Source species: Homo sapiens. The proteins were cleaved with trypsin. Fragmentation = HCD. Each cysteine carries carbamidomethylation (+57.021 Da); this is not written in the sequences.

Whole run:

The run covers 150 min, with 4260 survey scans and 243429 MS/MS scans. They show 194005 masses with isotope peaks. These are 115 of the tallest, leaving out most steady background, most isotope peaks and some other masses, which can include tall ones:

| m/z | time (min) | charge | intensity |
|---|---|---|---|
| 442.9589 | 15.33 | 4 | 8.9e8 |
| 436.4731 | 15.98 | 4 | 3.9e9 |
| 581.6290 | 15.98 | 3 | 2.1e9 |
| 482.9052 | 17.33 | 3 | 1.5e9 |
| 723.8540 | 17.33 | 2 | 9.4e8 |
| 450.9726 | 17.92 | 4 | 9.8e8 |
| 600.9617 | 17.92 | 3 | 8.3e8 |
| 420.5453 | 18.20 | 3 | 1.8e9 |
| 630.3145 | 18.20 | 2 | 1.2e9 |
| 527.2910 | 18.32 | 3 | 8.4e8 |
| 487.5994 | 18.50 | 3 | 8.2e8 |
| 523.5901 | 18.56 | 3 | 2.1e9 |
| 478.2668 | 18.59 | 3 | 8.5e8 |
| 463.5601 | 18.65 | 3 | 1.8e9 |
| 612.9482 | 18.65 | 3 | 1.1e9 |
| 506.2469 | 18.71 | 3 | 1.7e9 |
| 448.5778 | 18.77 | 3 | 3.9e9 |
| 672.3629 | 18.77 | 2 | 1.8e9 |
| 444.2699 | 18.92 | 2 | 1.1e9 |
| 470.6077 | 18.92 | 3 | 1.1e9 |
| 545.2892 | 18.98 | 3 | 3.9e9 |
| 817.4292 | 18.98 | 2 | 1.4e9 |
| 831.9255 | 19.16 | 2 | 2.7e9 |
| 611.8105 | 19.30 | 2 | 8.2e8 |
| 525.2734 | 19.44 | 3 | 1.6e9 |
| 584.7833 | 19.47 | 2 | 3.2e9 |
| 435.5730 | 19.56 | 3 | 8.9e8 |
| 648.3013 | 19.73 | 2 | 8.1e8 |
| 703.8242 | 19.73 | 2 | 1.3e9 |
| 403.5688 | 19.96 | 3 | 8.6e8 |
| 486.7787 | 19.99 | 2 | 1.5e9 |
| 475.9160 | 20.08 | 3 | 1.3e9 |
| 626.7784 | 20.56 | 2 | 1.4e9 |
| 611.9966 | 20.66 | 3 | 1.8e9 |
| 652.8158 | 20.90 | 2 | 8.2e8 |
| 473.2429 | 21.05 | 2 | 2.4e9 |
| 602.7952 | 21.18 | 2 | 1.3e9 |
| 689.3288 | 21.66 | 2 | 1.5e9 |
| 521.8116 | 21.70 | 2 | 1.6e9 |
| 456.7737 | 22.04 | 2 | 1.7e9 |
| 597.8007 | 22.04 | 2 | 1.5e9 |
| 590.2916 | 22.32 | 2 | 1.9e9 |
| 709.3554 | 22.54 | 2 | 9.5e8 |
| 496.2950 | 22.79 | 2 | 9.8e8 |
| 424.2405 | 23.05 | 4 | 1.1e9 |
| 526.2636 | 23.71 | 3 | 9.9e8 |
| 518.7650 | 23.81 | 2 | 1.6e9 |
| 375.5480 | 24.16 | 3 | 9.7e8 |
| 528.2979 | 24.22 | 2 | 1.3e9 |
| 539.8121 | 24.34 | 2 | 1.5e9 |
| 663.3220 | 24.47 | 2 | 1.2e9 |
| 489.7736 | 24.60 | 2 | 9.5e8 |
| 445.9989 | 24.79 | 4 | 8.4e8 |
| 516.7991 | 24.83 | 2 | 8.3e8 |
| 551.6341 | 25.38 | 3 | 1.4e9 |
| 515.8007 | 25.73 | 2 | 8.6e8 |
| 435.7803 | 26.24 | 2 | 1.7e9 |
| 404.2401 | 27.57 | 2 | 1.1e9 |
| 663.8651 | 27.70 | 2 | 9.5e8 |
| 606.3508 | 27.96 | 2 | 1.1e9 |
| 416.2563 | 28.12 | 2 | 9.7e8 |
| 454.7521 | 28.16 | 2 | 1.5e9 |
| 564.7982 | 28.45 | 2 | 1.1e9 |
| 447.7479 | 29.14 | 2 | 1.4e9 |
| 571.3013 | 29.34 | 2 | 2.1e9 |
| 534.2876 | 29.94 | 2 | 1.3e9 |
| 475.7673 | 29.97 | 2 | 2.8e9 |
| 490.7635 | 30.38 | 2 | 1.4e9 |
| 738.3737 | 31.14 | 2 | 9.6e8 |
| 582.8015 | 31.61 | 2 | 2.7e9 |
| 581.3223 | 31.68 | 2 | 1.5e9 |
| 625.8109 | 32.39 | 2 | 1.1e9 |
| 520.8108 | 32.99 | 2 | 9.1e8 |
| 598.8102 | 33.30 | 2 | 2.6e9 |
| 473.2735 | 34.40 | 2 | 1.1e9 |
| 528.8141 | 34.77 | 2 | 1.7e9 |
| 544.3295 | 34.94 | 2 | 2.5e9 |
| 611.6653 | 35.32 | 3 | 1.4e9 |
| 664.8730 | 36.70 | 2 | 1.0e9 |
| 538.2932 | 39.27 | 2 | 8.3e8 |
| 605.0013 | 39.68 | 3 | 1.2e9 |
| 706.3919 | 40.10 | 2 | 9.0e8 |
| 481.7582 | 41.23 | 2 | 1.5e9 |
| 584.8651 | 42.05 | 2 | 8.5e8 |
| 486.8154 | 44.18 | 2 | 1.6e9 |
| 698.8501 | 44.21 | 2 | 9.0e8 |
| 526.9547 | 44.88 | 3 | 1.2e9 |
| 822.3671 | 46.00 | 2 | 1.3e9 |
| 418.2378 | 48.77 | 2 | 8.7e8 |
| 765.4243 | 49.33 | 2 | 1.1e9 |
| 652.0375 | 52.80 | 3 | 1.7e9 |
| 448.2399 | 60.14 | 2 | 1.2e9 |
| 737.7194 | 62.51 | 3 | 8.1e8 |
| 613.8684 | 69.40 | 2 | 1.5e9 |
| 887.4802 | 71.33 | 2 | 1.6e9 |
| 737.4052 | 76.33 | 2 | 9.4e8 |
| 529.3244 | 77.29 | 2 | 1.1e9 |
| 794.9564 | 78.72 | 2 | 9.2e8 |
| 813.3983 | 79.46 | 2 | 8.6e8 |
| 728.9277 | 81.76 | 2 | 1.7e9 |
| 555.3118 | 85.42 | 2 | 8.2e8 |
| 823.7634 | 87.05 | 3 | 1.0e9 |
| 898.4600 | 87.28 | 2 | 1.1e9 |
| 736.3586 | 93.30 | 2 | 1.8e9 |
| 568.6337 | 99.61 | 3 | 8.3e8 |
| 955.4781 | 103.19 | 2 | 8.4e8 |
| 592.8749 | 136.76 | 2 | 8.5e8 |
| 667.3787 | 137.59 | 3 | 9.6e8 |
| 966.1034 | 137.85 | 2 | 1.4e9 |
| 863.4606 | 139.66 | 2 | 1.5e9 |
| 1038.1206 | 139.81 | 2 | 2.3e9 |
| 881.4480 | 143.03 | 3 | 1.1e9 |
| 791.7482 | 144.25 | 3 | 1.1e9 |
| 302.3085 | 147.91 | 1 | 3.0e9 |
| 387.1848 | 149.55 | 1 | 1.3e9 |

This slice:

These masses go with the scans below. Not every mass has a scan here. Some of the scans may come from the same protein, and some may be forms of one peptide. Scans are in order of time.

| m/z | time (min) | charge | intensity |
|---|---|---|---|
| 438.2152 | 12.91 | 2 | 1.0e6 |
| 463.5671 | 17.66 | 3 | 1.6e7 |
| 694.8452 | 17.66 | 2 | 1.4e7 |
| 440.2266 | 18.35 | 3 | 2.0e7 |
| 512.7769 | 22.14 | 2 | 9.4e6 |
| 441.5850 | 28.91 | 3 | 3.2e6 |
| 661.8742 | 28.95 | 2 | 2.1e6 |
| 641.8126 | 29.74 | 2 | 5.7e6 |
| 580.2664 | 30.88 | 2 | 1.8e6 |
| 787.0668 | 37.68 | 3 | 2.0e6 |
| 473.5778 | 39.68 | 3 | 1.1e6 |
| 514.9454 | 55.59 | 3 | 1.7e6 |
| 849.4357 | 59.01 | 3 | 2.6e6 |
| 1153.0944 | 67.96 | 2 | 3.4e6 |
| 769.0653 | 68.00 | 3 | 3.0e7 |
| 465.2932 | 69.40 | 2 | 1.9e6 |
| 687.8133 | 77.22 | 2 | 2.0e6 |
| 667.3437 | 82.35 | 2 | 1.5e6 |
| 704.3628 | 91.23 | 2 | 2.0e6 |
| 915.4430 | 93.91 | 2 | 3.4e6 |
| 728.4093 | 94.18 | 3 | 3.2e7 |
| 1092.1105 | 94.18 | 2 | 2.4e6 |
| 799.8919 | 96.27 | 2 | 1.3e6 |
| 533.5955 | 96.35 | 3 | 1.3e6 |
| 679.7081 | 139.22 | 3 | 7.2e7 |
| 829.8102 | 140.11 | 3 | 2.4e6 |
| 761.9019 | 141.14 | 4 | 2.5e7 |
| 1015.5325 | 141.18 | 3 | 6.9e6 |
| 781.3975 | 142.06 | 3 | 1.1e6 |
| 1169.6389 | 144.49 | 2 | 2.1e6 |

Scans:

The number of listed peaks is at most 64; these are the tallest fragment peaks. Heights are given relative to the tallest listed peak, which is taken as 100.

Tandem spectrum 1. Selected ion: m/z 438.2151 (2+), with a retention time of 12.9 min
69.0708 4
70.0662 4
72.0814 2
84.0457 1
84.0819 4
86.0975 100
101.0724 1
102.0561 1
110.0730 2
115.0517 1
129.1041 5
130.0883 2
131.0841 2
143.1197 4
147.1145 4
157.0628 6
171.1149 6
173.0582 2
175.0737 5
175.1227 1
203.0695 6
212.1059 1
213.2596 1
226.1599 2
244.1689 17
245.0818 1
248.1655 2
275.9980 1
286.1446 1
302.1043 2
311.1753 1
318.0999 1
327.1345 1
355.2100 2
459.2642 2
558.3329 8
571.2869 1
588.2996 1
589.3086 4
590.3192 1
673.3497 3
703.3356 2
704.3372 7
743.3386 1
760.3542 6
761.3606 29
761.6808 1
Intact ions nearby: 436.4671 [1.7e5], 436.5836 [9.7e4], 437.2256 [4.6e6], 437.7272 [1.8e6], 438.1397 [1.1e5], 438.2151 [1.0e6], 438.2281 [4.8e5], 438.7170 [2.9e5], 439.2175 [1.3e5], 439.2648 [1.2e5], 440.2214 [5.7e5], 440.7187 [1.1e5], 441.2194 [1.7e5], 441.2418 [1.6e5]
Peptide candidates: {"SDDPNVTK": "uncertain, 50%"}
From: Apoptosis-inducing factor 1, mitochondrial (AIFM1, O95831), if the peptide is right
Annotated peaks:
70.0662 → immonium P
72.0814 → immonium V
84.0819 → immonium K-NH3
130.0883 → y1-NH3
147.1145 → y1
175.0737 → a2
203.0695 → b2
558.3329 → y5
673.3497 → y6

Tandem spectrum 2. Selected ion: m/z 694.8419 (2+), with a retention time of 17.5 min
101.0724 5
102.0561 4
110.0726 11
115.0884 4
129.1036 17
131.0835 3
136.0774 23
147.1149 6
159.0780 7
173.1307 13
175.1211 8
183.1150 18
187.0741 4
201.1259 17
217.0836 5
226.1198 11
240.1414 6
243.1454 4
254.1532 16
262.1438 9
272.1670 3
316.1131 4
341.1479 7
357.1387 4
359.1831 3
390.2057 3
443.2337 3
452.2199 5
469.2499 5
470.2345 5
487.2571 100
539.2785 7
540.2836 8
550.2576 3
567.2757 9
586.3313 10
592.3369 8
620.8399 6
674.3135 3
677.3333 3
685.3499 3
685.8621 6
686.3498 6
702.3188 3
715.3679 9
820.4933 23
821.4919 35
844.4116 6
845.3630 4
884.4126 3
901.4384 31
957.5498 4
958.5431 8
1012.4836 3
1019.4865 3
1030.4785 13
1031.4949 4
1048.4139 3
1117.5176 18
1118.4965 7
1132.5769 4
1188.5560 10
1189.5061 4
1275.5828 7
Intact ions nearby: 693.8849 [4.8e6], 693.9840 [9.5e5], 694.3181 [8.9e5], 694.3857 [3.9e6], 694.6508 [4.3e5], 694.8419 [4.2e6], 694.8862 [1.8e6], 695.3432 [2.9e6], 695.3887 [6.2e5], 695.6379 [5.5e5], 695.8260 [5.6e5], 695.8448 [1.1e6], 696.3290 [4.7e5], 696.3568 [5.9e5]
Peptide candidates: {"LSASEGEEVPQDK": "secure, 99%"}
From: Apoptosis-inducing factor 1, mitochondrial (AIFM1, O95831)
Annotated peaks:
101.0724 → immonium Q
102.0561 → immonium E
129.1036 → y1-H2O
131.0835 → internal-SA-CO
147.1149 → y1
159.0780 → internal-SA
173.1307 → a2
183.1150 → b2-H2O
187.0741 → internal-EG
201.1259 → b2
217.0836 → internal-SE
226.1198 → internal-PQ
254.1532 → b3-H2O
262.1438 → y2
272.1670 → b3
341.1479 → internal-PQD
390.2057 → y3
469.2499 → y4-H2O
470.2345 → b5-H2O
487.2571 → y4
550.2576 → y10-H2O^2+
586.3313 → y5
674.3135 → b7
715.3679 → y6
844.4116 → y7
884.4126 → b9-H2O
901.4384 → y8
1012.4836 → y9-H2O
1030.4785 → y9
1117.5176 → y10
1188.5560 → y11
1275.5828 → y12

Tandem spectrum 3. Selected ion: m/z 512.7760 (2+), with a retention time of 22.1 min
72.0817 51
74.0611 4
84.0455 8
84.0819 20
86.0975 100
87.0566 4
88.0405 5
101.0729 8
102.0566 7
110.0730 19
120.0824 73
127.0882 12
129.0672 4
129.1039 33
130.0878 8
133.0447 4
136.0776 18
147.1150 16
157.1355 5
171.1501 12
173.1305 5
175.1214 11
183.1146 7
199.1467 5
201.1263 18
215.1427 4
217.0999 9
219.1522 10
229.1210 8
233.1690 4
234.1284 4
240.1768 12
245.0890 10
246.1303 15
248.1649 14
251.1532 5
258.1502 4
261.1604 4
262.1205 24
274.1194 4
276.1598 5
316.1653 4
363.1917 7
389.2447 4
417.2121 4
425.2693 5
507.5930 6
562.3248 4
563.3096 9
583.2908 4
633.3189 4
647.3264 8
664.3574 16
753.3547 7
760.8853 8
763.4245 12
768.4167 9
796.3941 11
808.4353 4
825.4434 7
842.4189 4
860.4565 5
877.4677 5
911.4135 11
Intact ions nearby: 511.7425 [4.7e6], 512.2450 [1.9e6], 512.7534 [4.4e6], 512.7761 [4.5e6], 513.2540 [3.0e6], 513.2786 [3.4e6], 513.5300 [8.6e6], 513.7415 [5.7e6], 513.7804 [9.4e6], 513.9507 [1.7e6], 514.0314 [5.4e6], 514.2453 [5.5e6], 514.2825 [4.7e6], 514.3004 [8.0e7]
Peptide candidates: {"FNVTTVDTK": "secure, 99%"}
From: Chloride intracellular channel protein 1 (CLIC1, O00299)
Annotated peaks:
72.0817 → immonium V
74.0611 → immonium T
84.0819 → immonium K-NH3
87.0566 → immonium N
88.0405 → immonium D
120.0824 → immonium F
129.1039 → y1-H2O
130.0878 → y1-NH3
147.1150 → y1
234.1284 → a2
245.0890 → b2-NH3
248.1649 → y2
262.1205 → b2
363.1917 → y3
563.3096 → y5
647.3264 → y6-NH3
664.3574 → y6
763.4245 → y7
860.4565 → y8-NH3
877.4677 → y8

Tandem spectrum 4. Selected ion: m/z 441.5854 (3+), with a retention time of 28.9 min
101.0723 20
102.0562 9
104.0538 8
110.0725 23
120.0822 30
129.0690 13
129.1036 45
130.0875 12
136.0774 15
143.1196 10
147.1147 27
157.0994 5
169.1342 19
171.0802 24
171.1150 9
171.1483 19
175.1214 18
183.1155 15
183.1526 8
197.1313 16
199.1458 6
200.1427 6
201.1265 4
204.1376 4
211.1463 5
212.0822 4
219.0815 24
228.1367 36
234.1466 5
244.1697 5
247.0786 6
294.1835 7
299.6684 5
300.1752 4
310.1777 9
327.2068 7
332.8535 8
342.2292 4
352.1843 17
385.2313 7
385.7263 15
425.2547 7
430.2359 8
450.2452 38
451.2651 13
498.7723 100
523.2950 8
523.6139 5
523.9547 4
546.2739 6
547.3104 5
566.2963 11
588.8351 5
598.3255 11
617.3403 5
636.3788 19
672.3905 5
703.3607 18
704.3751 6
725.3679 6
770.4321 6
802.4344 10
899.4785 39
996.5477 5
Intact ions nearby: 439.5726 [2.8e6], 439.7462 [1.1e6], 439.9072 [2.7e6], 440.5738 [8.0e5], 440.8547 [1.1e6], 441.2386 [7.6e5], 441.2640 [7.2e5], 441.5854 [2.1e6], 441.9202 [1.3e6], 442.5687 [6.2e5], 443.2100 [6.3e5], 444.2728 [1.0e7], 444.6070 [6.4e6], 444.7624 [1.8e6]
Peptide candidates: {"GAVVPPVHDIYR": "secure, 99%"}
From: Cleavage stimulation factor subunit 3 (CSTF3, Q12996)
Annotated peaks:
101.0723 → a2
110.0725 → immonium H
129.0690 → b2
136.0774 → immonium Y
143.1196 → internal-AV-CO
169.1342 → internal-VP-CO
171.1150 → internal-AV
175.1214 → y1
197.1313 → internal-VP
199.1458 → internal-VV
200.1427 → a3
228.1367 → b3
294.1835 → internal-VPP
327.2068 → b4
352.1843 → y5^2+
450.2452 → y7^2+
498.7723 → y8^2+
546.2739 → internal-PPVHD
566.2963 → y4
588.8351 → y10-H2O^2+
703.3607 → y5
725.3679 → internal-PVHDIY
802.4344 → y6
899.4785 → y7
996.5477 → y8

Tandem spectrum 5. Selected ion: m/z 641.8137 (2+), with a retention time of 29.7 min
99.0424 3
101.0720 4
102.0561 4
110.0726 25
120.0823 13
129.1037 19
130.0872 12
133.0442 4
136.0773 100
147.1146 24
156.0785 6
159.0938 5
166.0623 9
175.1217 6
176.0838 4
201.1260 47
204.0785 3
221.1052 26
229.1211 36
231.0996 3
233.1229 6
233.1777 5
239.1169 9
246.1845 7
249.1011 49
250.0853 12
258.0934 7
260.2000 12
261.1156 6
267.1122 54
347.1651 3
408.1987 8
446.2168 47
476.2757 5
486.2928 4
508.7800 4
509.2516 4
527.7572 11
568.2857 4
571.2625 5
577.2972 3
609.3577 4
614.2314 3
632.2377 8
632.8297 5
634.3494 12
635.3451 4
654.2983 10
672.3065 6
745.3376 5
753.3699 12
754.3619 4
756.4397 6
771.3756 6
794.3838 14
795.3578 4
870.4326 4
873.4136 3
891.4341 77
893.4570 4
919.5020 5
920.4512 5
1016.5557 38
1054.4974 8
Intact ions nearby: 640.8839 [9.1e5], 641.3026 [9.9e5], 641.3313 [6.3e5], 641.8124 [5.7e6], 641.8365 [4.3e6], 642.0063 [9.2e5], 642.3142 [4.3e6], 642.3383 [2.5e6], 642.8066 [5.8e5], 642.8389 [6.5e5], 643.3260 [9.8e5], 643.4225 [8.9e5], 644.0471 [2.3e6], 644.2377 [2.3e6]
Peptide candidates: {"DLYPCSASELK": "secure, 99%"}
From: Cleavage stimulation factor subunit 3 (CSTF3, Q12996)
Annotated peaks:
102.0561 → immonium E
129.1037 → y1-H2O
130.0872 → y1-NH3
133.0442 → immonium C(cam)
136.0773 → immonium Y
147.1146 → y1
201.1260 → a2
229.1211 → b2
258.0934 → internal-PC
260.2000 → y2
446.2168 → y8^2+
476.2757 → y4
527.7572 → y9^2+
632.2377 → internal-PCSASE
634.3494 → y6
794.3838 → y7
873.4136 → y8-H2O
891.4341 → y8
1054.4974 → y9

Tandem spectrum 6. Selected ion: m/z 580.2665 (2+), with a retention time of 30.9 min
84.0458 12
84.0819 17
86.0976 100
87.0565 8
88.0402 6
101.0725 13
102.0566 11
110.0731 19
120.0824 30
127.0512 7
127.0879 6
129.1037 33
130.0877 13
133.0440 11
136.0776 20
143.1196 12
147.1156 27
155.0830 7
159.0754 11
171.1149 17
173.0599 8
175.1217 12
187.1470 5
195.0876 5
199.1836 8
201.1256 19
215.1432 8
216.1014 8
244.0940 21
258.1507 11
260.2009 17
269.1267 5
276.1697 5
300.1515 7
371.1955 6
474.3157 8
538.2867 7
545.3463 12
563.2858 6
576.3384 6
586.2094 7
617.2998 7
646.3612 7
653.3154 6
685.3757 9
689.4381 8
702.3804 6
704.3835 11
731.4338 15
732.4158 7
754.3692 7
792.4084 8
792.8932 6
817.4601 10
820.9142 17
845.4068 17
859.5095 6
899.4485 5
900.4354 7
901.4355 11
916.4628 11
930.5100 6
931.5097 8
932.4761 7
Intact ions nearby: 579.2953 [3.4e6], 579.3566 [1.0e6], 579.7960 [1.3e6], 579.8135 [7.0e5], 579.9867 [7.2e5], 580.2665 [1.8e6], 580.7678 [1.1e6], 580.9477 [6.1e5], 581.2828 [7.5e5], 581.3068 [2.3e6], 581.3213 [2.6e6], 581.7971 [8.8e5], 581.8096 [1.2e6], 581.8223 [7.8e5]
Peptide candidates: {"GDAACFYDIK": "uncertain, 60%"}
From: Apoptosis-inducing factor 1, mitochondrial (AIFM1, O95831), if the peptide is right
Annotated peaks:
84.0819 → immonium K-NH3
86.0976 → immonium L/I
88.0402 → immonium D
120.0824 → immonium F
129.1037 → y1-H2O
130.0877 → y1-NH3
133.0440 → immonium C(cam)
136.0776 → immonium Y
147.1156 → y1
216.1014 → a3
244.0940 → b3
260.2009 → y2
538.2867 → y4

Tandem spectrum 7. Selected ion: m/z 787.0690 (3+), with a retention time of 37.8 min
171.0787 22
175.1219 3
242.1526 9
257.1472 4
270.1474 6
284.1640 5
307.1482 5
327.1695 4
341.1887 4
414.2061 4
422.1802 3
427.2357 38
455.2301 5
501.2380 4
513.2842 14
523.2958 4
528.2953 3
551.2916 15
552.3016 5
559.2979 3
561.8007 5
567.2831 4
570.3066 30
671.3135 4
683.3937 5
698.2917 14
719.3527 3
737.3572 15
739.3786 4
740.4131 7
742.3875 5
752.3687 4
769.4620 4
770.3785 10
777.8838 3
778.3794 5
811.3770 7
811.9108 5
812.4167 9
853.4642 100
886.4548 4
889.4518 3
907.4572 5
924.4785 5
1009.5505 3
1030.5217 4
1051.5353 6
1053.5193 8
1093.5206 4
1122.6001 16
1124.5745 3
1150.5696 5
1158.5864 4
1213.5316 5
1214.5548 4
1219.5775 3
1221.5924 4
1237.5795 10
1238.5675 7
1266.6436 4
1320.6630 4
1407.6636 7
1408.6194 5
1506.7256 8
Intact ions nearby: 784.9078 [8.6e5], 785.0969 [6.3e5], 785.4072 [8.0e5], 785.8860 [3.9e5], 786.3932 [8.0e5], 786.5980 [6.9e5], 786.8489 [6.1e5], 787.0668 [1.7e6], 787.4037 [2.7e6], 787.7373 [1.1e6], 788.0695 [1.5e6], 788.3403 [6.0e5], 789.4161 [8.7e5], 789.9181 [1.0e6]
Peptide candidates: {"GEP(+15.99)GPP(+15.99)GLP(+15.99)GSVGSP(+15.99)GVP(+15.99)GIGPP(+15.99)GAR": "outside chance, 35%"}
From: Collagen alpha-1(IV) chain (COL4A1, P02462), if the peptide is right
Annotated peaks:
171.0787 → internal-P(+15.99)G
175.1219 → y1
257.1472 → y5^2+
270.1474 → internal-P(+15.99)GV
284.1640 → internal-P(+15.99)GL
327.1695 → internal-GVP(+15.99)G
341.1887 → internal-GLP(+15.99)G
414.2061 → internal-P(+15.99)GSVG
427.2357 → y9^2+
501.2380 → internal-P(+15.99)GSVGS
513.2842 → y5
551.2916 → internal-P(+15.99)GPP(+15.99)GL
561.8007 → y12^2+
570.3066 → y6
683.3937 → y7
719.3527 → b8-H2O
737.3572 → b8
740.4131 → y8
811.9108 → y18^2+
812.4167 → y18^2+ isotope
853.4642 → y9
1009.5505 → y11
1030.5217 → y23^2+
1093.5206 → b12
1122.6001 → y12
1150.5696 → b13
1219.5775 → b14-H2O
1237.5795 → b14
1266.6436 → y14
1407.6636 → b16
1506.7256 → b17

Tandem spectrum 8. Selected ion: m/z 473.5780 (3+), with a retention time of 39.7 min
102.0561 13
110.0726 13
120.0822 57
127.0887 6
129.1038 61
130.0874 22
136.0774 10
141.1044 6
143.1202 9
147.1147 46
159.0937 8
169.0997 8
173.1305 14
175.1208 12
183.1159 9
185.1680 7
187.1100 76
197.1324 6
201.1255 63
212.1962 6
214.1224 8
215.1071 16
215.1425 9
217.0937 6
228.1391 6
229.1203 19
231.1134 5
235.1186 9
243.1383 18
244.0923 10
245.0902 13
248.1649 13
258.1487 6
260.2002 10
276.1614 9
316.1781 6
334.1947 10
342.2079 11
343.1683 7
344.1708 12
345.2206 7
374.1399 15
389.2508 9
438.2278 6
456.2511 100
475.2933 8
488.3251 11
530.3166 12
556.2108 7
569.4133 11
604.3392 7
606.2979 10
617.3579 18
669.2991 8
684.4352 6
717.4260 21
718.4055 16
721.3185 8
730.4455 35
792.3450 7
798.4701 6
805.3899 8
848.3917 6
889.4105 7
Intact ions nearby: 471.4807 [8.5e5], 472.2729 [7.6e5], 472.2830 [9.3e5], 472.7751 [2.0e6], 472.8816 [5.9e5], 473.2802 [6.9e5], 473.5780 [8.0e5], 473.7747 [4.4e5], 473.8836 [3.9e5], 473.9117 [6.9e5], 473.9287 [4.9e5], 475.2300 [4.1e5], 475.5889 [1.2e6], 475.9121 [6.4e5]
Peptide candidates: {"HPVPVPADWMNR": "favoured, 75%"}
From: Neurogenic locus notch homolog protein 2 (NOTCH2, Q04721), if the peptide is right
Annotated peaks:
110.0726 → immonium H
159.0937 → immonium W
175.1208 → y1
235.1186 → b2
316.1781 → b3-H2O
334.1947 → b3
530.3166 → b5
606.2979 → y4
721.3185 → y5
792.3450 → y6
889.4105 → y7

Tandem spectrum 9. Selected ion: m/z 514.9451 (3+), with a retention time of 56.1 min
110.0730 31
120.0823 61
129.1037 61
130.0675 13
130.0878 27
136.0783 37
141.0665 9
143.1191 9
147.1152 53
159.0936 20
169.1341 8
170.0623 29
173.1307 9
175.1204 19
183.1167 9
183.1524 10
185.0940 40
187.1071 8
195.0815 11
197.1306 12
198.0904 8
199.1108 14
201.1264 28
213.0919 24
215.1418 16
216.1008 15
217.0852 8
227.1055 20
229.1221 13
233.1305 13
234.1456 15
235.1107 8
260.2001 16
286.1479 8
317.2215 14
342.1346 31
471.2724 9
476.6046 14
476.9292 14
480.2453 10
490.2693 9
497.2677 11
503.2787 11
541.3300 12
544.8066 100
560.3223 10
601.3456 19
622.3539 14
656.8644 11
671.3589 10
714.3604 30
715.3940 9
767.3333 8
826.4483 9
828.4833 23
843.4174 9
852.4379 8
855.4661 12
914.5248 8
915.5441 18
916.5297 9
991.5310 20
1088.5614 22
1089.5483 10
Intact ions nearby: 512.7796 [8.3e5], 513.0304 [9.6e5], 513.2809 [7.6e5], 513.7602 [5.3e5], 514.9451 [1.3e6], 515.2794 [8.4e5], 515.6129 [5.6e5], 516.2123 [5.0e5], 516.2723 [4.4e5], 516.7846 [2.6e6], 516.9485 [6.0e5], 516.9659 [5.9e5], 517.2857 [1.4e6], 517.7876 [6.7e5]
Peptide candidates: {"DPELPYMRPPLSK": "secure, 99%"}
From: Apoptosis-inducing factor 1, mitochondrial (AIFM1, O95831)
Annotated peaks:
129.1037 → y1-H2O
130.0878 → y1-NH3
136.0783 → immonium Y
147.1152 → y1
185.0940 → a2
195.0815 → b2-H2O
213.0919 → b2
234.1456 → y2
342.1346 → b3
541.3300 → y5
544.8066 → y9^2+
601.3456 → y10^2+
656.8644 → y11-H2O^2+
828.4833 → y7
991.5310 → y8

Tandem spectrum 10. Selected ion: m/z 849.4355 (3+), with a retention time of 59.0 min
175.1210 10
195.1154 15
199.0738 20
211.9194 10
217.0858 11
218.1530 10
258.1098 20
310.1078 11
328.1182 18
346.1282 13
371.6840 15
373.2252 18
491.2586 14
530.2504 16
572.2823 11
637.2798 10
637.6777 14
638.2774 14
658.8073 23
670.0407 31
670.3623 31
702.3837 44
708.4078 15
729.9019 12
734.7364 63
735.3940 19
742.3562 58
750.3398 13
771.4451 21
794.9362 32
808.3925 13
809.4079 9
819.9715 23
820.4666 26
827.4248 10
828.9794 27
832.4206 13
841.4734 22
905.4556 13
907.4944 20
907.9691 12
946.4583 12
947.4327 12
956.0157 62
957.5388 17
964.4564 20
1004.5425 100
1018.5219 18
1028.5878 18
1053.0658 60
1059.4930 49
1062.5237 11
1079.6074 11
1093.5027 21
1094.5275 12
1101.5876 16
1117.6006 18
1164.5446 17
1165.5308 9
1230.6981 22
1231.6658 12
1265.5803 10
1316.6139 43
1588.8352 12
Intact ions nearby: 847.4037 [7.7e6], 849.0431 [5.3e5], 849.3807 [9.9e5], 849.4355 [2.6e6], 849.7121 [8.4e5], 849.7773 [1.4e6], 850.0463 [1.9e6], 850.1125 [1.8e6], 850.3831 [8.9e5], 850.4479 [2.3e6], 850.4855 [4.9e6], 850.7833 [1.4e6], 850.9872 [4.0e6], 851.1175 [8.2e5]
Peptide candidates: {"IVPLP(+15.99)GPP(+15.99)GAEGLP(+15.99)GSP(+15.99)GFP(+15.99)GPQGDR": "outside chance, 30%"}
From: Collagen alpha-1(IV) chain (COL4A1, P02462), if the peptide is right
Annotated peaks:
175.1210 → y1
371.6840 → y7^2+
530.2504 → y10^2+
572.2823 → y5
658.8073 → y13^2+
742.3562 → y7
808.3925 → y16^2+
946.4583 → y9
1059.4930 → y10
1117.6006 → b12
1230.6981 → b13
1316.6139 → y13

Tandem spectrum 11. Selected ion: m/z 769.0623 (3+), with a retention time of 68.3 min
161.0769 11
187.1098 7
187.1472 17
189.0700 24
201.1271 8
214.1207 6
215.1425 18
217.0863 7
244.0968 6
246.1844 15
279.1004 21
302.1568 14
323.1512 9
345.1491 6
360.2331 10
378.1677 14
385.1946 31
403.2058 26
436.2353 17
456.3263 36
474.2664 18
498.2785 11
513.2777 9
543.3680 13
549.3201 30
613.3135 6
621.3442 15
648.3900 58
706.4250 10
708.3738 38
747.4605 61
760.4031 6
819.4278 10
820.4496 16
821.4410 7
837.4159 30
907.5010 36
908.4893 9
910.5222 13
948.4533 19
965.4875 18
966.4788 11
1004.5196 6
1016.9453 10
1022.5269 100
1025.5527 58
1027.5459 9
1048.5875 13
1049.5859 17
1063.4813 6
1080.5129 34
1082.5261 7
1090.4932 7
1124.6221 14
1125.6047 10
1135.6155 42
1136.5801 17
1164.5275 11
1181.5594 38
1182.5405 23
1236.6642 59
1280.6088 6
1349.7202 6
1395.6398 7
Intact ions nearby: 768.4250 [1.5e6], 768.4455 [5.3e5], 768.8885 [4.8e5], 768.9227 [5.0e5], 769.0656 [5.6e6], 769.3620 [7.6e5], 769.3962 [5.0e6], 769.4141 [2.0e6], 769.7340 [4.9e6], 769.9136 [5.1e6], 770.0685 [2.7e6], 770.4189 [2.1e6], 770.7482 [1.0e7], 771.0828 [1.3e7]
Peptide candidates: {"GAHGIIVVYDVTDQESFNNVK": "secure, 99%"}
From: Ras-related protein Rab-1A (RAB1A, P62820)
Annotated peaks:
201.1271 → internal-VT
214.1207 → internal-NV
217.0863 → internal-TD
244.0968 → internal-DQ
246.1844 → y2
279.1004 → internal-YD
323.1512 → b4
360.2331 → y3
378.1677 → internal-VYD
436.2353 → b5
474.2664 → y4
513.2777 → b10^2+
549.3201 → b6
621.3442 → y5
648.3900 → b7
708.3738 → y6
747.4605 → b8
837.4159 → y7
910.5222 → b9
948.4533 → y8-NH3
965.4875 → y8
1025.5527 → b10
1063.4813 → y9-NH3
1080.5129 → y9
1124.6221 → b11
1164.5275 → y10-NH3
1181.5594 → y10
1280.6088 → y11
1395.6398 → y12

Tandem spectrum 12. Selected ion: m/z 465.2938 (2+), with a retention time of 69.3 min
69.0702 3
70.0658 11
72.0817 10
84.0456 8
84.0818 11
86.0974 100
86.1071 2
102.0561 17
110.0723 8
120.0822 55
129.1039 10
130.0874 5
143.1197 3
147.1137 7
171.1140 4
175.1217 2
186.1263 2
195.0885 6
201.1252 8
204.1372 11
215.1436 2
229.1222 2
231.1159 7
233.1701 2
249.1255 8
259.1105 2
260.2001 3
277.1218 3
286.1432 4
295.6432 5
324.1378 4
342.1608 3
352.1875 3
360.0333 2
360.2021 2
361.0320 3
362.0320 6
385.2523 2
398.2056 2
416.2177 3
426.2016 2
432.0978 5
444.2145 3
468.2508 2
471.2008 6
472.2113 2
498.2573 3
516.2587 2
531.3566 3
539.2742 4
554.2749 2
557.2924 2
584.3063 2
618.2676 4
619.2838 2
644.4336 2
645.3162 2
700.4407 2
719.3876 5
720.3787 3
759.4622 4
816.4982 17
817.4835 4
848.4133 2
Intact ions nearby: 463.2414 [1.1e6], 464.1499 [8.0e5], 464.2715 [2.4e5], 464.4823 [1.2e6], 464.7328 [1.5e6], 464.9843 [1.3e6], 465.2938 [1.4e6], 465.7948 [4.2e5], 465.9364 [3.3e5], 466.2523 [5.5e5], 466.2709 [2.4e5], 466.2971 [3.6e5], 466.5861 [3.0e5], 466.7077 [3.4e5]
Peptide candidates: {"IGDLASILK": "secure, 99%"}
From: Cleavage stimulation factor subunit 3 (CSTF3, Q12996)
Annotated peaks:
84.0818 → immonium K-NH3
86.0974 → immonium L/I
129.1039 → y1-H2O
130.0874 → y1-NH3
143.1197 → a2
147.1137 → y1
171.1140 → b2
260.2001 → y2
286.1432 → b3
531.3566 → y5
539.2742 → b6-H2O
557.2924 → b6
644.4336 → y6
759.4622 → y7
816.4982 → y8

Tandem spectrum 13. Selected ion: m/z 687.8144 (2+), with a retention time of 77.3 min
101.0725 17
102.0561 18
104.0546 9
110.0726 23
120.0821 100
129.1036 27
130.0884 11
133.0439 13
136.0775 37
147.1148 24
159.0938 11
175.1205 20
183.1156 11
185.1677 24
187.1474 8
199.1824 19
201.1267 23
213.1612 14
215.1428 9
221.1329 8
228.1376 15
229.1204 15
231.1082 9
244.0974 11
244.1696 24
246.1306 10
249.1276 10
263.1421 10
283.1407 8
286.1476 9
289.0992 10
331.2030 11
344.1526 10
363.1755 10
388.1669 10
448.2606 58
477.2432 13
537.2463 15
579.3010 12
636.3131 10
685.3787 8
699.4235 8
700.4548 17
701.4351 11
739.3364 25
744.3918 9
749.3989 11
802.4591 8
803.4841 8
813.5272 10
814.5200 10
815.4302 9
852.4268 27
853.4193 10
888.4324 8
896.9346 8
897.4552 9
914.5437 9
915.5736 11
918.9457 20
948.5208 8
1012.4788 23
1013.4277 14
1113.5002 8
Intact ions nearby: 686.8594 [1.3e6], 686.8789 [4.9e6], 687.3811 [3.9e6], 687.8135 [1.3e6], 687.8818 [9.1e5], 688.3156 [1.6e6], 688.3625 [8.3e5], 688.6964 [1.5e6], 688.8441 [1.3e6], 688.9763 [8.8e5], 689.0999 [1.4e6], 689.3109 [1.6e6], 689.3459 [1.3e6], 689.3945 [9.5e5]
Peptide candidates: {"GGFTCLCMPGFK": "secure, 99%"}
From: Neurogenic locus notch homolog protein 2 (NOTCH2, Q04721)
Annotated peaks:
104.0546 → immonium M
120.0821 → immonium F
129.1036 → y1-H2O
130.0884 → y1-NH3
133.0439 → immonium C(cam)
147.1148 → y1
363.1755 → b4
448.2606 → y4
579.3010 → y5
739.3364 → y6
852.4268 → y7
1113.5002 → y9

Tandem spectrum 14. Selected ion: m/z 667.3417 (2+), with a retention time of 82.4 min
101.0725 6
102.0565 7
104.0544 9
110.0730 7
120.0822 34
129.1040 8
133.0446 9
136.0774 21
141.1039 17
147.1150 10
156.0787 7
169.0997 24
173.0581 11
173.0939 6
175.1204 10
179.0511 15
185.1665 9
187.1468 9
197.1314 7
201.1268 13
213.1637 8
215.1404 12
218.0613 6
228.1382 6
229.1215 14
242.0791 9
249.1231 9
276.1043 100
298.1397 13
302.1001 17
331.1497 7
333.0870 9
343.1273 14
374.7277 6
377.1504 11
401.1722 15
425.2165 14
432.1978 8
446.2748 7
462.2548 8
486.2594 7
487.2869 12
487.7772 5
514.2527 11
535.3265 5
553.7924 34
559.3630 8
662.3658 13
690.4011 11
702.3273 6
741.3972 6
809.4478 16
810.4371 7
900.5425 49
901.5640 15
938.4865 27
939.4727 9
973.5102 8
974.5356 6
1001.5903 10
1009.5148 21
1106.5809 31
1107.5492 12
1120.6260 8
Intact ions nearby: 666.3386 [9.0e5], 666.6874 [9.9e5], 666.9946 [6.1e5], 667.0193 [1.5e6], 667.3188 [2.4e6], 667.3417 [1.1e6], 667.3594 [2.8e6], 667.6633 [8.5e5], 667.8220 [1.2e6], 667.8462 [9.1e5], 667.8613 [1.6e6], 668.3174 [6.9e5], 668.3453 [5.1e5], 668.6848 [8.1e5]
Peptide candidates: {"DGCTPLMLASLR": "probable, 90%"}
From: Neurogenic locus notch homolog protein 2 (NOTCH2, Q04721)
Annotated peaks:
104.0544 → immonium M
133.0446 → immonium C(cam)
173.0581 → b2
175.1204 → y1
333.0870 → b3
446.2748 → y4
559.3630 → y5
690.4011 → y6
900.5425 → y8
1001.5903 → y9

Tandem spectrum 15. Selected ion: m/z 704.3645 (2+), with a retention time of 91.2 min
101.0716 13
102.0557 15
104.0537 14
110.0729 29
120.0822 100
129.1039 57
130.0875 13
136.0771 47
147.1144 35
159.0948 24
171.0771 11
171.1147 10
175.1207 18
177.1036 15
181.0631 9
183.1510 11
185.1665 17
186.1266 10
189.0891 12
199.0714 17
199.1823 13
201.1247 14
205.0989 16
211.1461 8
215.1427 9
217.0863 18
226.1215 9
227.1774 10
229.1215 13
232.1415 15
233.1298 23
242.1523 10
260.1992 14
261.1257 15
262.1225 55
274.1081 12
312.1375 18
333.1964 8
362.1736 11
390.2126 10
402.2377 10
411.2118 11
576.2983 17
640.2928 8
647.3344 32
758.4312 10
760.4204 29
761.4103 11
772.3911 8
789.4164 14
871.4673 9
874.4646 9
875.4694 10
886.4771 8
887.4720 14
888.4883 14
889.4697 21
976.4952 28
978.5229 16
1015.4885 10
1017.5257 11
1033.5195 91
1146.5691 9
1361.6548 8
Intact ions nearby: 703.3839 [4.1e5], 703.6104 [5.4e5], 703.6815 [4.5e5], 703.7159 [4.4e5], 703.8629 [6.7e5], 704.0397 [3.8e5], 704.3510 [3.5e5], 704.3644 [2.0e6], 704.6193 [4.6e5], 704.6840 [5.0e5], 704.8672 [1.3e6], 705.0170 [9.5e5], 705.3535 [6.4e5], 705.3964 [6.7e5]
Peptide candidates: {"GGFLGSELACALGR": "secure, 99%"}
From: Apoptosis-inducing factor 1, mitochondrial (AIFM1, O95831)
Annotated peaks:
102.0557 → immonium E
120.0822 → immonium F
175.1207 → y1
232.1415 → y2
242.1523 → internal-ALG
262.1225 → b3
274.1081 → internal-GSE
576.2983 → y5
647.3344 → y6
760.4204 → y7
889.4697 → y8
976.4952 → y9
1033.5195 → y10

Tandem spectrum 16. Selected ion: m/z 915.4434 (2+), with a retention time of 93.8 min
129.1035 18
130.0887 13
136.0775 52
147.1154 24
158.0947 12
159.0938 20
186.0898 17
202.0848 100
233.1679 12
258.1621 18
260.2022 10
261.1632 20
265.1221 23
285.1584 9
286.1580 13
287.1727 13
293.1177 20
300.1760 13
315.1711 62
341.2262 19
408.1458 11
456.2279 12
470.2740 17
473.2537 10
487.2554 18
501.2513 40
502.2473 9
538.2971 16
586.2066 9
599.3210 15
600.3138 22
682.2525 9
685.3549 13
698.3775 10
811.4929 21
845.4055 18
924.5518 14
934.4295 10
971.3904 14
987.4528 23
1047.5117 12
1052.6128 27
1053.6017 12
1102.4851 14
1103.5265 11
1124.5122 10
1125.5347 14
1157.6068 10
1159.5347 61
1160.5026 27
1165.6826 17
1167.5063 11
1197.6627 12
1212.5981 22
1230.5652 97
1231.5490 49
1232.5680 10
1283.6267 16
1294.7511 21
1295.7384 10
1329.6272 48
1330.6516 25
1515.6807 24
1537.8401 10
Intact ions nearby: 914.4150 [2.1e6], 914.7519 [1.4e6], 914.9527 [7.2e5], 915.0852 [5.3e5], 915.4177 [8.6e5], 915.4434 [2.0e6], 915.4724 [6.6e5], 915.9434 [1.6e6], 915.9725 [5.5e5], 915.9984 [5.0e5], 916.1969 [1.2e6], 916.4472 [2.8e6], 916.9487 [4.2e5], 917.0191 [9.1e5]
Peptide candidates: {"SNIWVAGDAACFYDIK": "secure, 99%"}
From: Apoptosis-inducing factor 1, mitochondrial (AIFM1, O95831)
Annotated peaks:
129.1035 → y1-H2O
130.0887 → y1-NH3
136.0775 → immonium Y
147.1154 → y1
159.0938 → immonium W
202.0848 → b2
258.1621 → internal-WV-CO
260.2022 → y2
286.1580 → internal-WV
287.1727 → a3
300.1760 → internal-IW
315.1711 → b3
473.2537 → a4
501.2513 → b4
538.2971 → y4
586.2066 → internal-CFYD
600.3138 → b5
685.3549 → y5
845.4055 → y6
987.4528 → y8
1102.4851 → y9
1159.5347 → y10
1230.5652 → y11
1329.6272 → y12
1515.6807 → y13

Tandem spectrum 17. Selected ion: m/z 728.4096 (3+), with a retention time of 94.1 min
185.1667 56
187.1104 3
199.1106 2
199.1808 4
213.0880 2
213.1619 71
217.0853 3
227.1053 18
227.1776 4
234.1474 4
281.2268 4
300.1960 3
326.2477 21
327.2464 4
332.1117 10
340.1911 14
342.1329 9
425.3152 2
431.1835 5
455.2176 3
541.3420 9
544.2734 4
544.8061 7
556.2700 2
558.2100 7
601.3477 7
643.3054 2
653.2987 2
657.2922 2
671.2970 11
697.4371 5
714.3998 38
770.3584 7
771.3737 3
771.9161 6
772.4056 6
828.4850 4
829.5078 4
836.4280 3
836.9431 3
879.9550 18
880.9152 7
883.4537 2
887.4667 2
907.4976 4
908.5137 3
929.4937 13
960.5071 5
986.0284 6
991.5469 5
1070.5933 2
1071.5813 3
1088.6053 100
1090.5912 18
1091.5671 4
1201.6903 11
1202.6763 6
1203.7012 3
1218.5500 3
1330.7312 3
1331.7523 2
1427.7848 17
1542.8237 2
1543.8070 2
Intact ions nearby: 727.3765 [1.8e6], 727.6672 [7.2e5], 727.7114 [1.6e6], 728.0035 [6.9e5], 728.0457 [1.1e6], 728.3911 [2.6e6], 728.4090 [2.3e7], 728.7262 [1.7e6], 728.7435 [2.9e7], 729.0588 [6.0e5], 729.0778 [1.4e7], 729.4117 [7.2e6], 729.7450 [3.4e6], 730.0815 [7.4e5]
Relative to scan 9, this peptide measures about 640.39 Da heavier. Recurring here: that scan's y2, y5, y7, y8, y9^2+ and y10^2+.
Peptide candidates: {"VLIVSEDPELPYMRPPLSK": "secure, 99%"}
From: Apoptosis-inducing factor 1, mitochondrial (AIFM1, O95831)
Annotated peaks:
185.1667 → a2
187.1104 → internal-VS
199.1106 → internal-PE-CO
199.1808 → internal-LI-CO
213.0880 → internal-DP
213.1619 → b2
217.0853 → internal-SE
227.1053 → internal-PE
227.1776 → internal-LI
234.1474 → y2
300.1960 → internal-IVS
326.2477 → b3
332.1117 → internal-SED
340.1911 → internal-PEL
342.1329 → internal-EDP
425.3152 → b4
431.1835 → internal-VSED
455.2176 → internal-DPEL
541.3420 → y5
544.8061 → y9^2+
601.3477 → y10^2+
697.4371 → y6
714.3998 → y12^2+
771.9161 → y13^2+
828.4850 → y7
836.4280 → y14^2+
879.9550 → y15^2+
929.4937 → y16^2+
986.0284 → y17^2+
991.5469 → y8
1070.5933 → y9-H2O
1071.5813 → y9-NH3
1088.6053 → y9
1201.6903 → y10
1330.7312 → y11
1427.7848 → y12
1542.8237 → y13

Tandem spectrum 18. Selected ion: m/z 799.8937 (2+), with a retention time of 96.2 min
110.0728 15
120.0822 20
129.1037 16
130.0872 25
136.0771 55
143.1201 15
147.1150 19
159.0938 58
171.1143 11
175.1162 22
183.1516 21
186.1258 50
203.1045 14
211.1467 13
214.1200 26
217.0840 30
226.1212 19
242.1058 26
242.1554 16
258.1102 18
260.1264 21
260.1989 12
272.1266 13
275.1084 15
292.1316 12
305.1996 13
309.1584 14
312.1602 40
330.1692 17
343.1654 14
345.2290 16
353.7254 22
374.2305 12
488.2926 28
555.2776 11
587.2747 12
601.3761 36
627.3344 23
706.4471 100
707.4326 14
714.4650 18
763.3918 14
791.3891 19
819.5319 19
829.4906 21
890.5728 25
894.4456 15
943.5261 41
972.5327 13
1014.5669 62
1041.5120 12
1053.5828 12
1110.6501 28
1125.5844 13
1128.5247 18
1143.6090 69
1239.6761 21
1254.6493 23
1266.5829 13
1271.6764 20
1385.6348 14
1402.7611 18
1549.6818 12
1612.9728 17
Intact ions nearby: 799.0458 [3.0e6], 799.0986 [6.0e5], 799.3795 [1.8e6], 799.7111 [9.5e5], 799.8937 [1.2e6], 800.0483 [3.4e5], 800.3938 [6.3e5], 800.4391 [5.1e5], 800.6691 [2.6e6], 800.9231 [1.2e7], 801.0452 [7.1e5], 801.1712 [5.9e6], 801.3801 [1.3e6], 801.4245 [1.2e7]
Peptide candidates: {"NVEQSFMTMAAEIK": "probable, 90%"}
From: Ras-related protein Rab-1A (RAB1A, P62820)
Annotated peaks:
120.0822 → immonium F
129.1037 → y1-H2O
130.0872 → y1-NH3
147.1150 → y1
186.1258 → a2
214.1200 → b2
260.1989 → y2
343.1654 → b3
763.3918 → y7
894.4456 → y8
1041.5120 → y9
1128.5247 → y10
1385.6348 → y12

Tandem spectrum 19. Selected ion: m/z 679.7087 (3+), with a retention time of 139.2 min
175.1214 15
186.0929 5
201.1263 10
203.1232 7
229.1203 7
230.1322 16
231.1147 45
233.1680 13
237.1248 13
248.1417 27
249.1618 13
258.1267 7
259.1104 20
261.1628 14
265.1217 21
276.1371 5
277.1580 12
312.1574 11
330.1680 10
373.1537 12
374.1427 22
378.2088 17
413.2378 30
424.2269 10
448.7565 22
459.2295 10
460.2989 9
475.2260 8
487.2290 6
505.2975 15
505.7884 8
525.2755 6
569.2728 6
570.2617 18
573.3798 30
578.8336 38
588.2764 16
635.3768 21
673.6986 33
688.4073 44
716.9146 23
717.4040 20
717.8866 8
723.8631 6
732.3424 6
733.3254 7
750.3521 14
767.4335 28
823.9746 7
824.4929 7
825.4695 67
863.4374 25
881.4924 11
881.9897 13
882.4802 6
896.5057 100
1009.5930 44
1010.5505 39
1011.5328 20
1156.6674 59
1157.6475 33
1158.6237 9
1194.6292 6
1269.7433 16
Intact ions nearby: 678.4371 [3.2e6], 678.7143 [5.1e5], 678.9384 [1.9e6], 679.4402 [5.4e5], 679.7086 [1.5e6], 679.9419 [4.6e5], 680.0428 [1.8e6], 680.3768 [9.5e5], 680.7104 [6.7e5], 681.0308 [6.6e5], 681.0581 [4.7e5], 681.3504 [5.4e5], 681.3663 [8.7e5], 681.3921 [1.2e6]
Peptide candidates: unidentified

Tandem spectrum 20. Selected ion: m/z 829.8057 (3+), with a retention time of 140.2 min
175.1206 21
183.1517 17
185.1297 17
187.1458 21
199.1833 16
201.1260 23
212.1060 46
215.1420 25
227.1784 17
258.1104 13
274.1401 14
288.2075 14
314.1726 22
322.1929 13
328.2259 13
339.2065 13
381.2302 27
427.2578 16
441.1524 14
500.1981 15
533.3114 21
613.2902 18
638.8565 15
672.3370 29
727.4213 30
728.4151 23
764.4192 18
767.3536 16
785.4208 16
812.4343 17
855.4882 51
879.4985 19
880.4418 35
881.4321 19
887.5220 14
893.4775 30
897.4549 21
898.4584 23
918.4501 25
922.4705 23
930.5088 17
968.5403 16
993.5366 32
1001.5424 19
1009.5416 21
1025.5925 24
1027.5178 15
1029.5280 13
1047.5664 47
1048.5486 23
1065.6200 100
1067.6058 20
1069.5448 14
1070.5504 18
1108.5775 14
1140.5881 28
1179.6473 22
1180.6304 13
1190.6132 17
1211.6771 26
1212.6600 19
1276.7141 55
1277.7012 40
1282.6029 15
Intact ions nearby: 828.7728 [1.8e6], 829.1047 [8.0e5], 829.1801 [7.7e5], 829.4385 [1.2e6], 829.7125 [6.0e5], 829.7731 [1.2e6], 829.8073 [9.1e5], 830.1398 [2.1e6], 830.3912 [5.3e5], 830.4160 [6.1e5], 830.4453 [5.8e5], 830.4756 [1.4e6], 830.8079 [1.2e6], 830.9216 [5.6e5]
Peptide candidates: {"IAEIIKEDLWPNPLQYYLLR": "secure, 99%"}
From: Testis-specific Y-encoded-like protein 1 (TSPYL1, Q9H0U9)
Annotated peaks:
175.1206 → y1
185.1297 → b2
288.2075 → y2
314.1726 → b3
339.2065 → internal-PLQ
427.2578 → b4
533.3114 → y8^2+
638.8565 → y10^2+
727.4213 → y5
855.4882 → y6
1025.5925 → b9
1065.6200 → y8
1179.6473 → y9
1211.6771 → b10
1276.7141 → y10

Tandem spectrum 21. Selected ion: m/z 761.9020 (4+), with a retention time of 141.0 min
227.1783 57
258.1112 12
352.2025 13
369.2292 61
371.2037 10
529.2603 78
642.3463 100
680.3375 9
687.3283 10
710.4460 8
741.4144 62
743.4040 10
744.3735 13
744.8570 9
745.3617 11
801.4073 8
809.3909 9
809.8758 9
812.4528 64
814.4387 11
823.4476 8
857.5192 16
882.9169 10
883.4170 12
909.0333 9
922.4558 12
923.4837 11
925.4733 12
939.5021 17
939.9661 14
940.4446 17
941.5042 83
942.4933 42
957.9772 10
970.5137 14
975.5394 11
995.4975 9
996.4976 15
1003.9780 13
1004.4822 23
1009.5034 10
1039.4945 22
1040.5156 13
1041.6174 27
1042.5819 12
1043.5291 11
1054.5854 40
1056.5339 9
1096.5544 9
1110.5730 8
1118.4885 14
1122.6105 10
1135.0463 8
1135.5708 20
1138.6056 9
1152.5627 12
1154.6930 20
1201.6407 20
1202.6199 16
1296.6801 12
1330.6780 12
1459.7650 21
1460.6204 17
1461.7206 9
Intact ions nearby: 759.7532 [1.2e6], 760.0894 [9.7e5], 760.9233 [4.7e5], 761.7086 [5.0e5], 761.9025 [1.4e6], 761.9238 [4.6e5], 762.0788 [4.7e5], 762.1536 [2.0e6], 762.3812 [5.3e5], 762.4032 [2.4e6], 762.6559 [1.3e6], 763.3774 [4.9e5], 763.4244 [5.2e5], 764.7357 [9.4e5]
Peptide candidates: {"LLYGTEVHTDTNKIEEFLEAVLCPPR": "probable, 90%"}
From: Chloride intracellular channel protein 1 (CLIC1, O00299)
Annotated peaks:
227.1783 → b2
352.2025 → y3-NH3
369.2292 → y3
371.2037 → y6^2+
529.2603 → y4
642.3463 → y5
741.4144 → y6
812.4528 → y7
922.4558 → b16^2+
923.4837 → y8-H2O
941.5042 → y8
996.4976 → b9-H2O
1043.5291 → b18-H2O^2+
1054.5854 → y9
1135.0463 → y19^2+
1152.5627 → b20^2+
1201.6407 → y10
1330.6780 → y11
1459.7650 → y12

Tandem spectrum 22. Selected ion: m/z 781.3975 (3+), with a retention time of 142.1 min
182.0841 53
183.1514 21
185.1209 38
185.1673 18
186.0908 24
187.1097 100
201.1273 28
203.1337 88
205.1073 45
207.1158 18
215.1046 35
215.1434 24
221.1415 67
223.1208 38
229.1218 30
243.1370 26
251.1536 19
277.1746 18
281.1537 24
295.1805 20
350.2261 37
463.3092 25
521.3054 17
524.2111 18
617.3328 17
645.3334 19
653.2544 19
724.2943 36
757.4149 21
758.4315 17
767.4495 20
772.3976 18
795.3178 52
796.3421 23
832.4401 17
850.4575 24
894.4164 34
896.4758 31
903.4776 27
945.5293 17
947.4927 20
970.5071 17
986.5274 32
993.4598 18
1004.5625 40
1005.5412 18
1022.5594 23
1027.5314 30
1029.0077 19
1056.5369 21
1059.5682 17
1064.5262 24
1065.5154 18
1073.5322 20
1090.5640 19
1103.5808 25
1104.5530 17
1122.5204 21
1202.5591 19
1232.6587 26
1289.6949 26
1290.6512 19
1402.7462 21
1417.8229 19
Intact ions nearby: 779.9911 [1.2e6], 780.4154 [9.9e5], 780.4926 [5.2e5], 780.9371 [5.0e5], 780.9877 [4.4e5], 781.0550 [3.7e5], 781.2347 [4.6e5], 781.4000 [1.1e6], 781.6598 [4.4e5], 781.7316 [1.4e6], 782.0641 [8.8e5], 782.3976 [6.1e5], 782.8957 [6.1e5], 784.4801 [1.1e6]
Peptide candidates: {"DVAGCEEAKLEIMEFVNFLK": "probable, 90%"}
From: Mitochondrial inner membrane m-AAA protease component AFG3L2 (AFG3L2, Q9Y4W6)
Annotated peaks:
187.1097 → a2
215.1046 → b2
521.3054 → y4
767.4495 → y6
896.4758 → y7
1027.5314 → y8
1029.0077 → y17^2+
1064.5262 → y18^2+
1202.5591 → b11

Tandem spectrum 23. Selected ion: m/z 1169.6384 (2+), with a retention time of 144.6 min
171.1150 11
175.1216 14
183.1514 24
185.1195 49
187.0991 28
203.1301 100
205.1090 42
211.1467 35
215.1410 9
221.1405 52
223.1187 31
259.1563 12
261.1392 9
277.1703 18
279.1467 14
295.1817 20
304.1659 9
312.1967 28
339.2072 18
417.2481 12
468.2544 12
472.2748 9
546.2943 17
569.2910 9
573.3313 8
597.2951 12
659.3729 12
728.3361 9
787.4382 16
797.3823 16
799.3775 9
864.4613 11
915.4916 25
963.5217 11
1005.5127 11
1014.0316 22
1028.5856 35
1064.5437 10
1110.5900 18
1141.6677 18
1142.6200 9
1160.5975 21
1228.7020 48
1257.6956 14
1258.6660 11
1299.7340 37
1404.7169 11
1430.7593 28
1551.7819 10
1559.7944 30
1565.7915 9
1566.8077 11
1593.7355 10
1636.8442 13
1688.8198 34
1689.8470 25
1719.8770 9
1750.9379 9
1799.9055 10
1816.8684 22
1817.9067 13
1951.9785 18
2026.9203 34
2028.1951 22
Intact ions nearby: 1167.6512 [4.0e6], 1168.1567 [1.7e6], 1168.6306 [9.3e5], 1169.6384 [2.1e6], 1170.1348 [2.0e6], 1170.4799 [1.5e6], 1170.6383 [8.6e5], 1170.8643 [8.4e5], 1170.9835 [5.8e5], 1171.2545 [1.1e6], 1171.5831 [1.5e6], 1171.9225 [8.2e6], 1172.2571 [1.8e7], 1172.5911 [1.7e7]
Peptide candidates: {"PLTPLQEEMASLLQQIEIER": "secure, 99%"}
From: Large ribosomal subunit protein mL46 (MRPL46, Q9H2W6)
Annotated peaks:
175.1216 → y1
183.1514 → a2
211.1467 → b2
304.1659 → y2
312.1967 → b3
339.2072 → internal-PLQ
417.2481 → y3
546.2943 → y4
597.2951 → internal-PLQEE
659.3729 → y5
728.3361 → internal-PLQEEM
787.4382 → y6
915.4916 → y7
1005.5127 → y17-NH3^2+
1014.0316 → y17^2+
1028.5856 → y8
1064.5437 → y18^2+
1141.6677 → y9
1160.5975 → precursor-H2O^2+
1228.7020 → y10
1299.7340 → y11
1430.7593 → y12
1551.7819 → b14
1559.7944 → y13
1688.8198 → y14
1799.9055 → y15-NH3

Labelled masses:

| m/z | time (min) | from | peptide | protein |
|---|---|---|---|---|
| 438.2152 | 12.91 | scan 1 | SDDPNVTK (uncertain) | AIFM1, if the peptide is right |
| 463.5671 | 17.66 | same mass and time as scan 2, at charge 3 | LSASEGEEVPQDK | AIFM1 |
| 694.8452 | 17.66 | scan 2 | LSASEGEEVPQDK | AIFM1 |
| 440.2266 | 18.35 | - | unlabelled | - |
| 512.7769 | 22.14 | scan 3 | FNVTTVDTK | CLIC1 |
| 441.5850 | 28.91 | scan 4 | GAVVPPVHDIYR | CSTF3 |
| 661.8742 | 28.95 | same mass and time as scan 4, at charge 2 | GAVVPPVHDIYR | CSTF3 |
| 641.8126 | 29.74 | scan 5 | DLYPCSASELK | CSTF3 |
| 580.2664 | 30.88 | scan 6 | GDAACFYDIK (uncertain) | AIFM1, if the peptide is right |
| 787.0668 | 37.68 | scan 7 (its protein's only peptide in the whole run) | GEP(+15.99)GPP(+15.99)GLP(+15.99)GSVGSP(+15.99)GVP(+15.99)GIGPP(+15.99)GAR (only a guess) | COL4A1, if the peptide is right (rests on one peptide) |
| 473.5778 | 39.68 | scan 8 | HPVPVPADWMNR (uncertain) | NOTCH2, if the peptide is right |
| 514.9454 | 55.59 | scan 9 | DPELPYMRPPLSK | AIFM1 |
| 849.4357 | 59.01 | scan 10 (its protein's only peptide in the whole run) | IVPLP(+15.99)GPP(+15.99)GAEGLP(+15.99)GSP(+15.99)GFP(+15.99)GPQGDR (only a guess) | COL4A1, if the peptide is right (rests on one peptide) |
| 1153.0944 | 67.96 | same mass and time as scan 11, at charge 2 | GAHGIIVVYDVTDQESFNNVK | RAB1A |
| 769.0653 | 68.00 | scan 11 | GAHGIIVVYDVTDQESFNNVK | RAB1A |
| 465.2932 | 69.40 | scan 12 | IGDLASILK | CSTF3 |
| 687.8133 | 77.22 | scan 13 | GGFTCLCMPGFK | NOTCH2 |
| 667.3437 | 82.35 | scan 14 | DGCTPLMLASLR | NOTCH2 |
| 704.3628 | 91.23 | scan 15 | GGFLGSELACALGR | AIFM1 |
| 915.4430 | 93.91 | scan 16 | SNIWVAGDAACFYDIK | AIFM1 |
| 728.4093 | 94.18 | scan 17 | VLIVSEDPELPYMRPPLSK | AIFM1 |
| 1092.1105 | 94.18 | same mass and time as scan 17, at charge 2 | VLIVSEDPELPYMRPPLSK | AIFM1 |
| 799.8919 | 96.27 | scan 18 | NVEQSFMTMAAEIK | RAB1A |
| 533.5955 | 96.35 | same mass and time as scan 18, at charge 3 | NVEQSFMTMAAEIK | RAB1A |
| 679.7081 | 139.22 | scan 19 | unlabelled | - |
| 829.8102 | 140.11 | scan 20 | IAEIIKEDLWPNPLQYYLLR | TSPYL1 |
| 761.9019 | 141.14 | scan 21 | LLYGTEVHTDTNKIEEFLEAVLCPPR | CLIC1 |
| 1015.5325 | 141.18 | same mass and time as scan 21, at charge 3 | LLYGTEVHTDTNKIEEFLEAVLCPPR | CLIC1 |
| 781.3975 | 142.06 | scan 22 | DVAGCEEAKLEIMEFVNFLK | AFG3L2 |
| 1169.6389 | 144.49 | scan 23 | PLTPLQEEMASLLQQIEIER | MRPL46 |

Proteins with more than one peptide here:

- Scans 2, 9, 15, 16 and 17: 5 peptides of Apoptosis-inducing factor 1, mitochondrial (AIFM1, O95831). These scans cover residues 115-127, 159-177, 308-321 and 431-446 of its 613 residues. Scans 1 and 6 may belong here too.
- Scans 3 and 21: 2 peptides of Chloride intracellular channel protein 1 (CLIC1, O00299). These scans cover residues 41-49 and 67-92 of its 241 residues.
- Scans 4, 5 and 12: 3 peptides of Cleavage stimulation factor subunit 3 (CSTF3, Q12996). These scans cover residues 495-503, 532-542 and 698-709 of its 717 residues.
- Scans 11 and 18: 2 peptides of Ras-related protein Rab-1A (RAB1A, P62820). These scans cover residues 83-103 and 160-173 of its 205 residues.
- Scans 13 and 14: 2 peptides of Neurogenic locus notch homolog protein 2 (NOTCH2, Q04721). These scans cover residues 476-487 and 1827-1838 of its 2471 residues. Scan 8 may belong here too.